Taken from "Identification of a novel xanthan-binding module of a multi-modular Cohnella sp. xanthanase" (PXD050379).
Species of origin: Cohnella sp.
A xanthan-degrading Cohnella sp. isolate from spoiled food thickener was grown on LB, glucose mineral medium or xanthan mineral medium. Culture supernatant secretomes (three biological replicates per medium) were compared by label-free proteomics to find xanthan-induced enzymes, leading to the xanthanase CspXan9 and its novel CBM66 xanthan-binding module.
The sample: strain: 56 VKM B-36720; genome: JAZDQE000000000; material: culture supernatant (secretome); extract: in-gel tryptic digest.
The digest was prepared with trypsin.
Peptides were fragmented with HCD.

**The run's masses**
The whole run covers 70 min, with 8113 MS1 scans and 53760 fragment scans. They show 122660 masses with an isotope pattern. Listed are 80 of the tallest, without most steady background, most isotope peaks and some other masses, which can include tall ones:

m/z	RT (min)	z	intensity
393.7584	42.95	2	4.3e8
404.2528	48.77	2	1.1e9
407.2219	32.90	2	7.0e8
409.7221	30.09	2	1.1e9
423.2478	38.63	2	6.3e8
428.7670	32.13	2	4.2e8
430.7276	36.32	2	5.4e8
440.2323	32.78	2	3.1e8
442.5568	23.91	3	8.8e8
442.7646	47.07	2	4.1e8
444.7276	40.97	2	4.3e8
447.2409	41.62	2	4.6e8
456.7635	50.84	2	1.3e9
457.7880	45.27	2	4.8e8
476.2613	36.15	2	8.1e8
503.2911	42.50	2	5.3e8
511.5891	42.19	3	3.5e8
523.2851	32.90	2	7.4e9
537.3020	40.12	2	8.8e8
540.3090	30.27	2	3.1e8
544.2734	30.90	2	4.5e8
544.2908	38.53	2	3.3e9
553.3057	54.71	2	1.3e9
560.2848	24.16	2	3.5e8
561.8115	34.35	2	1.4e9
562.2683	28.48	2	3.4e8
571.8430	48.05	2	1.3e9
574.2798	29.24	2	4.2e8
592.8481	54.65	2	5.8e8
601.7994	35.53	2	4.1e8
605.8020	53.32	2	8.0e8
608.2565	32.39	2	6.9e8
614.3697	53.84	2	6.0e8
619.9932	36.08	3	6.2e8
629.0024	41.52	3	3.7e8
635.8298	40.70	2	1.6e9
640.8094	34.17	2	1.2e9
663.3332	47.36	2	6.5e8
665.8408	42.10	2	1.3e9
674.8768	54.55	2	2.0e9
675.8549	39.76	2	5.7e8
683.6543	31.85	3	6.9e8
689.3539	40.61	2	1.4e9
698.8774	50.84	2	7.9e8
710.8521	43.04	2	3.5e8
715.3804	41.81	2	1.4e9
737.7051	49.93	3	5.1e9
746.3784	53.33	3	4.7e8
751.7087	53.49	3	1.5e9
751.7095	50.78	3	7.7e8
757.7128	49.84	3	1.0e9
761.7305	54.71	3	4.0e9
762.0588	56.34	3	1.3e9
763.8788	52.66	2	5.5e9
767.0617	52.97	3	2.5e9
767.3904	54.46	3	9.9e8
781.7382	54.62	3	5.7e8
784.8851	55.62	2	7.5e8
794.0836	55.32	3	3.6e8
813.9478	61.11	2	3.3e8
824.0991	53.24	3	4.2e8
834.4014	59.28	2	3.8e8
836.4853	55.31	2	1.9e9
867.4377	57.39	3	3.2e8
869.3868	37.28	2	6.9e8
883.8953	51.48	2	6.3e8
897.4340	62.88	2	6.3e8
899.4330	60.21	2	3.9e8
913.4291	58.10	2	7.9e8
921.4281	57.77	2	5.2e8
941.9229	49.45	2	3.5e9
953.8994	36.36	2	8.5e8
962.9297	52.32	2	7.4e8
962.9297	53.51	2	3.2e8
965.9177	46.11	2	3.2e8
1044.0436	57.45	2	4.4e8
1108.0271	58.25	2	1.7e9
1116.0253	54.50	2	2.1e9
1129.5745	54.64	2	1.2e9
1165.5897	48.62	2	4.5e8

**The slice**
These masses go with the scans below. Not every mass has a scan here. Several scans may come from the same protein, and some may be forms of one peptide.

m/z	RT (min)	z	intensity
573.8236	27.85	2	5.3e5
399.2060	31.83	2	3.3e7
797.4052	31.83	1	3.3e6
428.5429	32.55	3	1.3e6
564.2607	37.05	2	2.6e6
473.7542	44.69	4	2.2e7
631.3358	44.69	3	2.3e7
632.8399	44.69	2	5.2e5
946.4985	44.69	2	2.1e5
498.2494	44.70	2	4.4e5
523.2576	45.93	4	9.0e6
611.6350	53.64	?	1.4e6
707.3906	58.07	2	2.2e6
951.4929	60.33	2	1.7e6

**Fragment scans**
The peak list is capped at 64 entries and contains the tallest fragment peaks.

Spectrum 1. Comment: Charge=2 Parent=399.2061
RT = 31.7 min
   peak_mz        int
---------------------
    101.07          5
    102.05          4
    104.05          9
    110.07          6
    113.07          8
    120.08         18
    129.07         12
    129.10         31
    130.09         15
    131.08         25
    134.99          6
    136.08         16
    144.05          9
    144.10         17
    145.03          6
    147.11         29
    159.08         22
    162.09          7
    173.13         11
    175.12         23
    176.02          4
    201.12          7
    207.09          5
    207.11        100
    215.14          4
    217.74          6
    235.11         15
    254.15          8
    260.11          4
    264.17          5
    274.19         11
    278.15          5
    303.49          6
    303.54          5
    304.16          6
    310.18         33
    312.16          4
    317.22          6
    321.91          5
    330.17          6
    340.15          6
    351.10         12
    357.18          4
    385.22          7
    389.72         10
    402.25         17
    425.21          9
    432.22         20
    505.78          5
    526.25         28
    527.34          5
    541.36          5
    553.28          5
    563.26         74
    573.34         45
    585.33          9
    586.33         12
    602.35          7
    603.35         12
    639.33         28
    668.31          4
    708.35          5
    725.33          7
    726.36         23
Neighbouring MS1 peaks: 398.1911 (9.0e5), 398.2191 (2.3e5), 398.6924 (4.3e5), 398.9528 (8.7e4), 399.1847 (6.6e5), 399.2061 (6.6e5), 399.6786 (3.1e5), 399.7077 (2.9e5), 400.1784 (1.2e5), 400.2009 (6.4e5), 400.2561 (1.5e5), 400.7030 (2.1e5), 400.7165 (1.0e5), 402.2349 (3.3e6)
Assigned peaks: 147.11 y1 +K | 310.18 y2 +Y | 425.21 y3 +D | 526.25 y4 +T | 639.33 y5 +L | 726.36 y6 +S | 159.08 b2 +AS | 129.10 y1-H2O | 130.09 y1-NH3 | 708.35 y6-H2O | 254.15 b3-H2O | 131.08 a2 | 312.16 int LTD-H2O | 330.17 int LTD | 136.08 Y immonium
Putative IDs:
#1 ASLTDYK: 99%
From: Peroxiredoxin (KB449_19470, A0ABT6TJY9, Cohnella hashimotonis)

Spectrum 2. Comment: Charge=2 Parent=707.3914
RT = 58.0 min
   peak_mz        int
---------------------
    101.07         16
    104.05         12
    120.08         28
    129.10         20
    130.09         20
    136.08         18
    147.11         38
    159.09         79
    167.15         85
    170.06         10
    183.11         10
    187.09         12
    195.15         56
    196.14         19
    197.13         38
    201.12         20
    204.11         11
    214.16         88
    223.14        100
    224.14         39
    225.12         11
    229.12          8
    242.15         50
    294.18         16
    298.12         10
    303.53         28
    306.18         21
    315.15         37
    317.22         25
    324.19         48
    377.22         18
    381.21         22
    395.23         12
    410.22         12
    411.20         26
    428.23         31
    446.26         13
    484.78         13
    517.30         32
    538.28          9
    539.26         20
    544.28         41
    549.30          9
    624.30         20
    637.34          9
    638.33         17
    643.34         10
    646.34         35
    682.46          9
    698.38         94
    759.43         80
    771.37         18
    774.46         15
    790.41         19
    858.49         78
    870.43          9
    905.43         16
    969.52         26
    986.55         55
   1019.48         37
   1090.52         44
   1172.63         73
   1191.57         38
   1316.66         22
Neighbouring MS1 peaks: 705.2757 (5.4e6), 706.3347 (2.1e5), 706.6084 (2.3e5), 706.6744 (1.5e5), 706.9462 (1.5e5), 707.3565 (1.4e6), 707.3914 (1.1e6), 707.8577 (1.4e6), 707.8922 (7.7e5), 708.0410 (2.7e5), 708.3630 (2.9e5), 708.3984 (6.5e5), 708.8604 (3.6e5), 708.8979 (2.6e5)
Assigned peaks: 147.11 y1 +K | 317.22 y3 +GL | 446.26 y4 +E | 517.30 y5 +A | 646.34 y6 +E | 759.43 y7 +L | 858.49 y8 +V | 986.55 y9 +Q | 1172.63 y10 +W | 242.15 b2 +QL | 428.23 b3 +W | 129.10 y1-H2O | 130.09 y1-NH3 | 969.52 y9-NH3 | 484.78 y9-H2O++ | 224.14 b2-H2O | 225.12 b2-NH3 | 410.22 b3-H2O | 411.20 b3-NH3 | 538.28 b4-H2O | 539.26 b4-NH3 | 638.33 b5-NH3 | 101.07 a1 | 214.16 a2 | 698.38 precursor-H2O++ | 315.15 int WQ | 159.09 W immonium
Putative IDs:
#1 QLWQVLEAEGLK: 99%
From: Protein GrpE (grpE, A0ABT6TK29, Cohnella hashimotonis)

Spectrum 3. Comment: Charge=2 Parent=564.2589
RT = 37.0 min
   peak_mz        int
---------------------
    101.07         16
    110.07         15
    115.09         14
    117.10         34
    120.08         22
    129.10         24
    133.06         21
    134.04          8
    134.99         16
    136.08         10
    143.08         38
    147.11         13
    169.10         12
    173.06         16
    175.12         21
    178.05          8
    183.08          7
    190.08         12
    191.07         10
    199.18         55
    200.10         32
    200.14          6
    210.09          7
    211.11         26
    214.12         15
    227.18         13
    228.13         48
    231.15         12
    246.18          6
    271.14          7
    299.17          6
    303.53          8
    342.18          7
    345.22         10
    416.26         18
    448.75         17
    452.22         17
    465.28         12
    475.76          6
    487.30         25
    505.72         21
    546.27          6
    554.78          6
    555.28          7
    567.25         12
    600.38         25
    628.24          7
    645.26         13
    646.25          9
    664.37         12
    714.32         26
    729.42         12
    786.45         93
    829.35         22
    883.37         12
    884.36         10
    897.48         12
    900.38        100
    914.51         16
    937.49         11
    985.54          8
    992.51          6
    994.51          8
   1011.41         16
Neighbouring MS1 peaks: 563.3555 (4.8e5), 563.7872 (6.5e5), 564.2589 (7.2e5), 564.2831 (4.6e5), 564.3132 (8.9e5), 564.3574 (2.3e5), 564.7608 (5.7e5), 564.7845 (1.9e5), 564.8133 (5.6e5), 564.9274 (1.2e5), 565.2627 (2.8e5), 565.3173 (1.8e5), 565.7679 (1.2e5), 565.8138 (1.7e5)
Assigned peaks: 175.12 y1 +R | 452.22 y3 +NY | 567.25 y4 +D | 714.32 y5 +F | 829.35 y6 +D | 900.38 y7 +A | 228.13 b2 +VQ | 299.17 b3 +A | 883.37 y7-NH3 | 1011.41 y8-NH3 | 505.72 y8-H2O++ | 211.11 b2-NH3 | 200.14 a2 | 101.07 Q immonium | 120.08 F immonium | 136.08 Y immonium
Putative IDs:
#1 VQADFDNYR: 99%
From: Protein GrpE (grpE, A0ABT6TK29, Cohnella hashimotonis)

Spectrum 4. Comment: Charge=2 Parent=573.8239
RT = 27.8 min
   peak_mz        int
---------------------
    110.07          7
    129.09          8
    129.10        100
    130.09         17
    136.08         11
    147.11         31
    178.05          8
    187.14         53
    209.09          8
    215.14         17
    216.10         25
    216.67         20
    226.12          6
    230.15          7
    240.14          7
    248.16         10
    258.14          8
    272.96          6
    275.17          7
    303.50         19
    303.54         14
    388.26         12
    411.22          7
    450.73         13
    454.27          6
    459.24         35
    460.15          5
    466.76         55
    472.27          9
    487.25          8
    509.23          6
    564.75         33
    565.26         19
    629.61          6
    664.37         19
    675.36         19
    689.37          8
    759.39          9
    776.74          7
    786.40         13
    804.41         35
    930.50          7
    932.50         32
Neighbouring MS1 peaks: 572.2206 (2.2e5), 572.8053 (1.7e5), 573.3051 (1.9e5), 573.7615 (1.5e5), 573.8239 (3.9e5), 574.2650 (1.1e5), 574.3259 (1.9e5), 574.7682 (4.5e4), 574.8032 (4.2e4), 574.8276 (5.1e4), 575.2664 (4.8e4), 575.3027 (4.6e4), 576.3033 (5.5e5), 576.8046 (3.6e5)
Assigned peaks: 147.11 y1 +K | 275.17 y2 +Q | 388.26 y3 +L | 675.36 y6 +TAD | 804.41 y7 +E | 932.50 y8 +K | 466.76 y8++ | 215.14 b2 +TL | 472.27 b4 +KE | 759.39 b7 +TAD | 129.10 y1-H2O | 130.09 y1-NH3 | 258.14 y2-NH3 | 786.40 y7-H2O | 454.27 b4-H2O | 187.14 a2
Putative IDs:
#1 TLKETADLQK: 99%
From: Protein GrpE (grpE, A0ABT6TK29, Cohnella hashimotonis)

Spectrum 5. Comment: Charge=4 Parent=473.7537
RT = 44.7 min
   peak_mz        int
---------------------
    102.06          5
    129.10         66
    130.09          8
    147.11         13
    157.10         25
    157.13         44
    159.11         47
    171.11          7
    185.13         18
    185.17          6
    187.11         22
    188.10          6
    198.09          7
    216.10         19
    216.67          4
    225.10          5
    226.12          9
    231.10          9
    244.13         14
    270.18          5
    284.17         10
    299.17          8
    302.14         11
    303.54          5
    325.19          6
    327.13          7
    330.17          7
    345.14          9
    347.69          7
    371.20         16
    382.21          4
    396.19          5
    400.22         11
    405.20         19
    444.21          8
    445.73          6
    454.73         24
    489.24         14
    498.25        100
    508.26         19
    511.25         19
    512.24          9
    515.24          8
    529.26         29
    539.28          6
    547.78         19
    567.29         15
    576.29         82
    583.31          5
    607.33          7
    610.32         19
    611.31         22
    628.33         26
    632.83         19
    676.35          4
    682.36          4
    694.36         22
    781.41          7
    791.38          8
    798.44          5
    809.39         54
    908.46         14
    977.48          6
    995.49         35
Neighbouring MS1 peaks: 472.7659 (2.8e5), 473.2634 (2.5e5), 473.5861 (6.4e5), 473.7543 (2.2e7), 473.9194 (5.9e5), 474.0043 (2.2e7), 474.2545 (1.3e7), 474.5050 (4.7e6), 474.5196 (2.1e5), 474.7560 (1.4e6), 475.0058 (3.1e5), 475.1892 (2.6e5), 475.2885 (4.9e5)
Assigned peaks: 147.11 y1 +K | 284.17 y2 +H | 371.20 y3 +S | 508.26 y4 +H | 607.33 y5 +V | 694.36 y6 +S | 347.69 y6++ | 809.39 y7 +D | 405.20 y7++ | 908.46 y8 +V | 454.73 y8++ | 995.49 y9 +S | 498.25 y9++ | 547.78 y10++ +V | 576.29 y11++ +G | 632.83 y12++ +L | 185.13 b2 +AL | 299.17 b3 +N | 400.22 b4 +T | 529.26 b5 +E | 628.33 b6 +V | 798.44 b8 +LG | 129.10 y1-H2O | 130.09 y1-NH3 | 676.35 y6-H2O | 791.38 y7-H2O | 396.19 y7-H2O++ | 445.73 y8-H2O++ | 977.48 y9-H2O | 489.24 y9-H2O++ | 567.29 y11-H2O++ | 382.21 b4-H2O | 511.25 b5-H2O | 610.32 b6-H2O | 611.31 b6-NH3 | 781.41 b8-NH3 | 157.13 a2 | 157.10 int GV | 159.11 int VS-CO | 171.11 int LG | 187.11 int VS | 188.10 int NT-CO | 198.09 int NT-H2O | 216.10 int NT | 225.10 int HS | 226.12 int GVS-H2O | 231.10 int TE | 244.13 int GVS | 270.18 int VLG | 302.14 int SVD | 327.13 int NTE-H2O | 330.17 int TEV | 345.14 int NTE | 444.21 int NTEV | 102.06 E immonium
Putative IDs:
#1 ALNTEVLGVSVDSVHSHK: 99%
From: Peroxiredoxin (KB449_19470, A0ABT6TJY9, Cohnella hashimotonis)

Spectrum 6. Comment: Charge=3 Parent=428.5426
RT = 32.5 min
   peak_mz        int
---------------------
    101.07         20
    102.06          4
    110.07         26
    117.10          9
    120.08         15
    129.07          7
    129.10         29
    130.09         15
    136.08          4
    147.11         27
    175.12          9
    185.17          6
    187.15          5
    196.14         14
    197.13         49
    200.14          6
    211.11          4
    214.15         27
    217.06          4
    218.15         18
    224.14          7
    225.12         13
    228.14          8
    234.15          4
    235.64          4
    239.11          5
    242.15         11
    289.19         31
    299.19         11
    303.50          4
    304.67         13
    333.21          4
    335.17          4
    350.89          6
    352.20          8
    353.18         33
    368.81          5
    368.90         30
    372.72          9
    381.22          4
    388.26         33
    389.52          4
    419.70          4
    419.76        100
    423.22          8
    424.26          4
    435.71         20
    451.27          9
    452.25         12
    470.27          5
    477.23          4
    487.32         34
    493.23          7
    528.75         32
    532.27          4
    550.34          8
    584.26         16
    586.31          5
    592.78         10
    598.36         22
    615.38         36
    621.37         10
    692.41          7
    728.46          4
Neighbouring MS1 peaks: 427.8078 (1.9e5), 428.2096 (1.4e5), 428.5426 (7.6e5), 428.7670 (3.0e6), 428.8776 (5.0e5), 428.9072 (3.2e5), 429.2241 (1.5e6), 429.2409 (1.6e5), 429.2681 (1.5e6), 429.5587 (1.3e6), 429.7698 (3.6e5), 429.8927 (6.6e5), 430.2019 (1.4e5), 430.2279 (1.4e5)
Assigned peaks: 175.12 y1 +R | 304.67 y4++ +NYR | 435.71 y6++ +FD | 493.23 y7++ +D | 528.75 y8++ +A | 592.78 y9++ +Q | 228.14 b2 +VQ | 584.26 y9-NH3++ | 211.11 b2-NH3 | 200.14 a2 | 101.07 Q immonium | 120.08 F immonium | 136.08 Y immonium
Putative IDs:
#1 VQADFDNYRR: 90%
From: Protein GrpE (grpE, A0ABT6TK29, Cohnella hashimotonis)
Likely also present: QIQVVAAK, 2+, precursor 428.77. Ions: 147.11 y1 | 218.15 y2 | 242.15 b2 | 289.19 y3 | 388.26 y4 | 487.32 y5 | 615.38 y6 | 728.46 y7

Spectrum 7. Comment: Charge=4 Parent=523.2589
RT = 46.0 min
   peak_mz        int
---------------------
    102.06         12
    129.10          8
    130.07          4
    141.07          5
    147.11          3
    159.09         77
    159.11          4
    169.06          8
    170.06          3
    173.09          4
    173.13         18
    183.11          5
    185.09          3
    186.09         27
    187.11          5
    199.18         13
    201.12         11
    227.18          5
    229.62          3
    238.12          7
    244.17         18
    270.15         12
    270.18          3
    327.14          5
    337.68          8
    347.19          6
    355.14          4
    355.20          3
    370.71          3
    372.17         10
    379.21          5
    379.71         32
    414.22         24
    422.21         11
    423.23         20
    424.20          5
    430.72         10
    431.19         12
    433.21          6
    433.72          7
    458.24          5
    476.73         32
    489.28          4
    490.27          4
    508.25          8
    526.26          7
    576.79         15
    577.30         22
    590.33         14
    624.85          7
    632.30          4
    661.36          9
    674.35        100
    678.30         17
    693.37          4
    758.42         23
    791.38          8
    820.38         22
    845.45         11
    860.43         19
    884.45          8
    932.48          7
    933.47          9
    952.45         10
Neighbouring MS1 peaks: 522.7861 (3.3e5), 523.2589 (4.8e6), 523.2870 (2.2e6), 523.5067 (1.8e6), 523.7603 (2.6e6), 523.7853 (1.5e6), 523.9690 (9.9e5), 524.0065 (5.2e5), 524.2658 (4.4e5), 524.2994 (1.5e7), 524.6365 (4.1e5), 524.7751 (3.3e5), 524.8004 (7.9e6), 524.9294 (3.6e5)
Assigned peaks: 379.21 y3 +FGR | 508.25 y4 +E | 693.37 y6 +GK | 347.19 y6++ | 433.21 y8++ +GD | 952.45 y9 +S | 476.73 y9++ | 526.26 y10++ +V | 576.79 y11++ +T | 632.30 y12-H2O++ | 678.30 b6-H2O | 791.38 b7-H2O | 102.06 a1 | 173.09 a2 | 270.15 a3
Putative IDs:
#1 EAPHFNLETVSGDGKEFGR: 90%
From: Peroxiredoxin (KB449_19470, A0ABT6TJY9, Cohnella hashimotonis)
Likely also present: LSSPATLNSR, 2+, precursor 523.29. Ions: 201.12 b2 | 489.28 y4 | 590.33 y5 | 661.36 y6 | 758.42 y7 | 845.45 y8 | 932.48 y9

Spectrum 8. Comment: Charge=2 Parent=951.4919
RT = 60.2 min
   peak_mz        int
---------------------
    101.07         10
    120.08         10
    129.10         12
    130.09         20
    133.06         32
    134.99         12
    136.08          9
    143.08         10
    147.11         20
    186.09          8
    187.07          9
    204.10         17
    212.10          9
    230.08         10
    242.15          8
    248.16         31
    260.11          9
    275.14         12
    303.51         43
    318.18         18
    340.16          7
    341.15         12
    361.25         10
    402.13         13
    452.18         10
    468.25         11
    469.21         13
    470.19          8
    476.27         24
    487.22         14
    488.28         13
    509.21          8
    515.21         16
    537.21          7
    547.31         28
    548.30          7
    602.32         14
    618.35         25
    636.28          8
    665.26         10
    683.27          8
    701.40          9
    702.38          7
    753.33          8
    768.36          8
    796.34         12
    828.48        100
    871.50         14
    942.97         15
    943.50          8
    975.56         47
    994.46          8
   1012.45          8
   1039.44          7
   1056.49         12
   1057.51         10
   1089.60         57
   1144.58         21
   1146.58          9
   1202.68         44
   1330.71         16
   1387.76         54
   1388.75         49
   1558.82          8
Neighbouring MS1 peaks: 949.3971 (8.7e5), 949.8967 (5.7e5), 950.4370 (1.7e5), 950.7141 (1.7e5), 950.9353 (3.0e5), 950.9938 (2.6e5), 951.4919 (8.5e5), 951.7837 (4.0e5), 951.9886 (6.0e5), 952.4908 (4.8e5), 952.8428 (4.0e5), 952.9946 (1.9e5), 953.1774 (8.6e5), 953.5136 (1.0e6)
Assigned peaks: 147.11 y1 +K | 248.16 y2 +T | 361.25 y3 +I | 476.27 y4 +D | 547.31 y5 +A | 618.35 y6 +A | 828.48 y8 +PL | 975.56 y9 +F | 488.28 y9++ | 1089.60 y10 +N | 1202.68 y11 +L | 1387.76 y13 +GQ | 230.08 b2 +ND | 402.13 b4 +N(deam)G | 515.21 b5 +L | 129.10 y1-H2O | 130.09 y1-NH3 | 683.27 b7-NH3 | 796.34 b8-NH3 | 1056.49 b10-H2O | 487.22 a5 | 942.97 precursor-NH3++ | 143.08 int AA | 186.09 int GQ | 187.07 int AD | 242.15 int QL | 468.25 int PLAAD | 101.07 Q immonium | 120.08 F immonium
Putative IDs:
#1 NDN(deam)GLGQLNFPLAADITK: 95%
From: Peroxiredoxin (KB449_19470, A0ABT6TJY9, Cohnella hashimotonis)

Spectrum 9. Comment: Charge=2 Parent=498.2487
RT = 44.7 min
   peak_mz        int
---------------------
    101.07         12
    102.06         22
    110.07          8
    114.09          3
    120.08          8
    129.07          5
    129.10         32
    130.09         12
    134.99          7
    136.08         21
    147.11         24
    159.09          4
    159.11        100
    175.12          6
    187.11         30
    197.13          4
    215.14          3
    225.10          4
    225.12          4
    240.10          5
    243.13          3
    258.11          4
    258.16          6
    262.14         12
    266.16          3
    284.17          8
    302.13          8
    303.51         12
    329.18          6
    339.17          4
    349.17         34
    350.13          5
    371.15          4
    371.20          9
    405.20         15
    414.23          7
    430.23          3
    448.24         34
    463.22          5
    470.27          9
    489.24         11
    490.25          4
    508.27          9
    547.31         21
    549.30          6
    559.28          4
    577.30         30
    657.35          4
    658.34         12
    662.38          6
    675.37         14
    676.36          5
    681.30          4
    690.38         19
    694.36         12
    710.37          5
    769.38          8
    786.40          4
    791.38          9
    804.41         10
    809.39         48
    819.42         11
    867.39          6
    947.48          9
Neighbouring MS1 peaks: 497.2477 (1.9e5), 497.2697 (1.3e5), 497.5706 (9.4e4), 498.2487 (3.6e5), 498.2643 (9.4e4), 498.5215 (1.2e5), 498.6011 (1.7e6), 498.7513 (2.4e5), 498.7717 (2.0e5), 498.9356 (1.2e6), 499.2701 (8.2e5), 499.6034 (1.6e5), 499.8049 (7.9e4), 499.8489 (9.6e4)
Against scan 5, the neutral mass is about 896.50 Da lighter. The two peak together, so the shorter may have broken off the longer in the ion source. Recurring here: scan 5's y1, y2, y3, y4, y6, y7 and y7++.
Assigned peaks: 147.11 y1 +K | 284.17 y2 +H | 371.20 y3 +S | 508.27 y4 +H | 694.36 y6 +SV | 809.39 y7 +D | 405.20 y7++ | 187.11 b2 +SV | 302.13 b3 +D | 129.10 y1-H2O | 130.09 y1-NH3 | 266.16 y2-H2O | 490.25 y4-H2O | 791.38 y7-H2O | 371.15 b4-H2O | 159.11 a2 | 489.24 precursor-H2O++ | 225.10 int HS | 110.07 H immonium
Putative IDs:
#1 SVDSVHSHK: 99%
From: Peroxiredoxin (KB449_19470, A0ABT6TJY9, Cohnella hashimotonis)

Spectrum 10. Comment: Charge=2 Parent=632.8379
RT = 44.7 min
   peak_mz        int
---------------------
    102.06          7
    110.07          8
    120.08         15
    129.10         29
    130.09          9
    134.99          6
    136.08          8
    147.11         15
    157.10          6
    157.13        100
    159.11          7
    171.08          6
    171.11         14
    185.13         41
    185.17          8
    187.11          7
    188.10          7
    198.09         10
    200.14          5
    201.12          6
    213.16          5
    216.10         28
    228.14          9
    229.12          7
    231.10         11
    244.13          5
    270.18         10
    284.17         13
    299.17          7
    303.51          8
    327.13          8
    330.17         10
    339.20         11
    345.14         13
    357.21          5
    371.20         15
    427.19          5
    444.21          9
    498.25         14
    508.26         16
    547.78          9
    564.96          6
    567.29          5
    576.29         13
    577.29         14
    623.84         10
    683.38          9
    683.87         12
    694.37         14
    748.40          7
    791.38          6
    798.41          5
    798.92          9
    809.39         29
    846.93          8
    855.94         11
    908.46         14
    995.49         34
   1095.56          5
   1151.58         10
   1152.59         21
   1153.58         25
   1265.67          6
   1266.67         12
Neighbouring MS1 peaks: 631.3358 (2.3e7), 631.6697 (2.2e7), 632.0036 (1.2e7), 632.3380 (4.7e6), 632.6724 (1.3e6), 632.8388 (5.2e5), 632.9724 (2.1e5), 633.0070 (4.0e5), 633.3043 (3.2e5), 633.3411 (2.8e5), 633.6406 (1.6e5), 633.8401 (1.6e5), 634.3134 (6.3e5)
Compared with scan 9, this peptide measures about 269.18 Da heavier. The two peak together, so the shorter may have broken off the longer in the ion source. The peaks in common include that scan's y1, y2, y3, y4, y6 and y7.
Assigned peaks: 147.11 y1 +K | 284.17 y2 +H | 371.20 y3 +S | 508.26 y4 +H | 694.37 y6 +SV | 809.39 y7 +D | 908.46 y8 +V | 995.49 y9 +S | 498.25 y9++ | 547.78 y10++ +V | 1151.58 y11 +G | 576.29 y11++ | 171.11 b2 +LG | 270.18 b3 +V | 357.21 b4 +S | 129.10 y1-H2O | 130.09 y1-NH3 | 791.38 y7-H2O | 567.29 y11-H2O++ | 339.20 b4-H2O | 623.84 precursor-H2O++ | 244.13 int GVS | 110.07 H immonium
Putative IDs:
#1 LGVSVDSVHSHK: 99%
From: Peroxiredoxin (KB449_19470, A0ABT6TJY9, Cohnella hashimotonis)

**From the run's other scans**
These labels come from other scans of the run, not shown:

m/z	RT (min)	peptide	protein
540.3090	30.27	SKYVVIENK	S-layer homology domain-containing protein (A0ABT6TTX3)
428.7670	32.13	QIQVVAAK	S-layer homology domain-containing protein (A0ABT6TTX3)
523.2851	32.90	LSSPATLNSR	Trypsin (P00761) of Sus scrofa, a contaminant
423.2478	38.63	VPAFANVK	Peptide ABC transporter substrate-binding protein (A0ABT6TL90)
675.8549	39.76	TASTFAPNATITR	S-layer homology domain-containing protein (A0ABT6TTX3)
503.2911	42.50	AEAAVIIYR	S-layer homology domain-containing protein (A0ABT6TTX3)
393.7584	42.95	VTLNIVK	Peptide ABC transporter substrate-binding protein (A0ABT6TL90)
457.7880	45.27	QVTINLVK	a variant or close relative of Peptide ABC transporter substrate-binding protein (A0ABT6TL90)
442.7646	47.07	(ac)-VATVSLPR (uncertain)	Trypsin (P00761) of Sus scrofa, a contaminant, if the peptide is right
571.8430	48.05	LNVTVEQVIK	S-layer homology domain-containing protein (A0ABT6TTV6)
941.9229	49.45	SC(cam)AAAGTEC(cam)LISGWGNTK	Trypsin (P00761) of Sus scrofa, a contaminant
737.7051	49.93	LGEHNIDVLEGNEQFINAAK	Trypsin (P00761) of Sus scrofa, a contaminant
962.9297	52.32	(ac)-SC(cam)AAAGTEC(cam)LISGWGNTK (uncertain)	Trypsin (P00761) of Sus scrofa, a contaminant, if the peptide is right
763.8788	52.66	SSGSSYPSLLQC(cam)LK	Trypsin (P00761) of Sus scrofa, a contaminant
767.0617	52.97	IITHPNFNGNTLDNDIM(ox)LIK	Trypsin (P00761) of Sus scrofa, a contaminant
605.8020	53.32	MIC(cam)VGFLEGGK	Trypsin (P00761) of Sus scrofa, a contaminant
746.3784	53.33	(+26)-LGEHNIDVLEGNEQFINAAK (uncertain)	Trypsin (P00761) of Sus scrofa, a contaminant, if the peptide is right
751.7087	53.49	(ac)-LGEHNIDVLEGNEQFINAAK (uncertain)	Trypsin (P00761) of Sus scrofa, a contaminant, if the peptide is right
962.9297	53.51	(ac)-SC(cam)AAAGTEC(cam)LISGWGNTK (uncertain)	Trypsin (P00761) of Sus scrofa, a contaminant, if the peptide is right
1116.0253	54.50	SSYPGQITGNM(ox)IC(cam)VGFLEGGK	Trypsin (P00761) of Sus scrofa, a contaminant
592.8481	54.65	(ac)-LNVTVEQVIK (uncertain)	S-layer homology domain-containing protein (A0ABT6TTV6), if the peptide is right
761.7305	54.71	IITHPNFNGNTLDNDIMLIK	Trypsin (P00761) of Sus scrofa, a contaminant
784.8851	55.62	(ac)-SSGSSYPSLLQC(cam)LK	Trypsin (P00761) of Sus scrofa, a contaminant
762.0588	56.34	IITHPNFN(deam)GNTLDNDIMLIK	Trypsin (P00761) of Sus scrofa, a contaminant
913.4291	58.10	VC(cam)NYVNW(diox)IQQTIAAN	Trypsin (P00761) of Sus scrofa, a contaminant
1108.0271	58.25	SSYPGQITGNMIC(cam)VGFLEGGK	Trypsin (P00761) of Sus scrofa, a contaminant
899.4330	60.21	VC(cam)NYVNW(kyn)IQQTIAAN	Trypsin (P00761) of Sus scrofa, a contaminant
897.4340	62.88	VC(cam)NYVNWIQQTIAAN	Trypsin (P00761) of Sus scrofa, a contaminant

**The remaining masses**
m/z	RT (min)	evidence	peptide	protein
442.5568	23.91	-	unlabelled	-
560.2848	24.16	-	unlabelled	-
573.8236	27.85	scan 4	TLKETADLQK	grpE
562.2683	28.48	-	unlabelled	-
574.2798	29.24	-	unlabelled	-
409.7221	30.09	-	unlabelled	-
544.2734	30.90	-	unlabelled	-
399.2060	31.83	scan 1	ASLTDYK	Peroxiredoxin (A0ABT6TJY9)
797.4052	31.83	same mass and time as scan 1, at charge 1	ASLTDYK	Peroxiredoxin (A0ABT6TJY9)
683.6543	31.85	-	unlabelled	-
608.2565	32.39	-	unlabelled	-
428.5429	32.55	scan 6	VQADFDNYRR	grpE
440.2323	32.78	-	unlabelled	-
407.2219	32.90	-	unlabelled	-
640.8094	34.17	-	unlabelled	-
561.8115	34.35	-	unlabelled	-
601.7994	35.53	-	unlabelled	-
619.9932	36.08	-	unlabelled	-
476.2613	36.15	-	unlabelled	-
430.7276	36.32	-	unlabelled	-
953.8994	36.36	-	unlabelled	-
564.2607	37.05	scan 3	VQADFDNYR	grpE
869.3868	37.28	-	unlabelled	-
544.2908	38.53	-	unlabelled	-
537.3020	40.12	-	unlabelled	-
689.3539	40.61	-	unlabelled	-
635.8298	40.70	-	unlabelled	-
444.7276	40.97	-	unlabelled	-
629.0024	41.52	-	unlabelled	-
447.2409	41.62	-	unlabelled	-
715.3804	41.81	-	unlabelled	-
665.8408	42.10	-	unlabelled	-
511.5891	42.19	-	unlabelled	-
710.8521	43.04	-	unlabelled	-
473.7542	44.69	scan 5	ALNTEVLGVSVDSVHSHK	Peroxiredoxin (A0ABT6TJY9)
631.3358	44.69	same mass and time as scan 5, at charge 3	ALNTEVLGVSVDSVHSHK	Peroxiredoxin (A0ABT6TJY9)
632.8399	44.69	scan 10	LGVSVDSVHSHK	Peroxiredoxin (A0ABT6TJY9)
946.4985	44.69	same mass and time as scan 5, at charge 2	ALNTEVLGVSVDSVHSHK	Peroxiredoxin (A0ABT6TJY9)
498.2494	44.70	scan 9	SVDSVHSHK	Peroxiredoxin (A0ABT6TJY9)
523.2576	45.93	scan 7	EAPHFNLETVSGDGKEFGR	Peroxiredoxin (A0ABT6TJY9)
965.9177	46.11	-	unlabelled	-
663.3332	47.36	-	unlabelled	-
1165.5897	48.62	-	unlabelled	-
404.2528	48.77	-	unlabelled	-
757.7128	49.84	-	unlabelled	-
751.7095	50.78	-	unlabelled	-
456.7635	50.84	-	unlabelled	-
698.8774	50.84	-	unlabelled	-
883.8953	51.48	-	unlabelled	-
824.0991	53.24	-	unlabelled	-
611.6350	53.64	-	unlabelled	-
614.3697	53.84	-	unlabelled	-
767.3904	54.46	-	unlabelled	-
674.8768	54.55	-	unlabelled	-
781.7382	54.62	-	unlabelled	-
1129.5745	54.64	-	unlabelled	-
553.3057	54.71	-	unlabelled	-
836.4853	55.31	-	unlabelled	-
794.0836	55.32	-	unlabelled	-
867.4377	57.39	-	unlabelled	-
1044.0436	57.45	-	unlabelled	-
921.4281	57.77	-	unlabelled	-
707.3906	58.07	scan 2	QLWQVLEAEGLK	grpE
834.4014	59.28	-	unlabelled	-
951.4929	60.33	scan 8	NDN(deam)GLGQLNFPLAADITK	Peroxiredoxin (A0ABT6TJY9)
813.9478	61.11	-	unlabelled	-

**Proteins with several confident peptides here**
- Scans 1, 5, 7, 8, 9 and 10: 6 peptides of Peroxiredoxin (KB449_19470, A0ABT6TJY9, Cohnella hashimotonis). These scans cover residues 9-34, 67-84 and 92-109 of its 182 residues.
- Scans 2, 3, 4 and 6: 4 peptides of Protein GrpE (grpE, A0ABT6TK29, Cohnella hashimotonis). These scans cover residues 61-70, 72-81 and 124-135 of its 189 residues.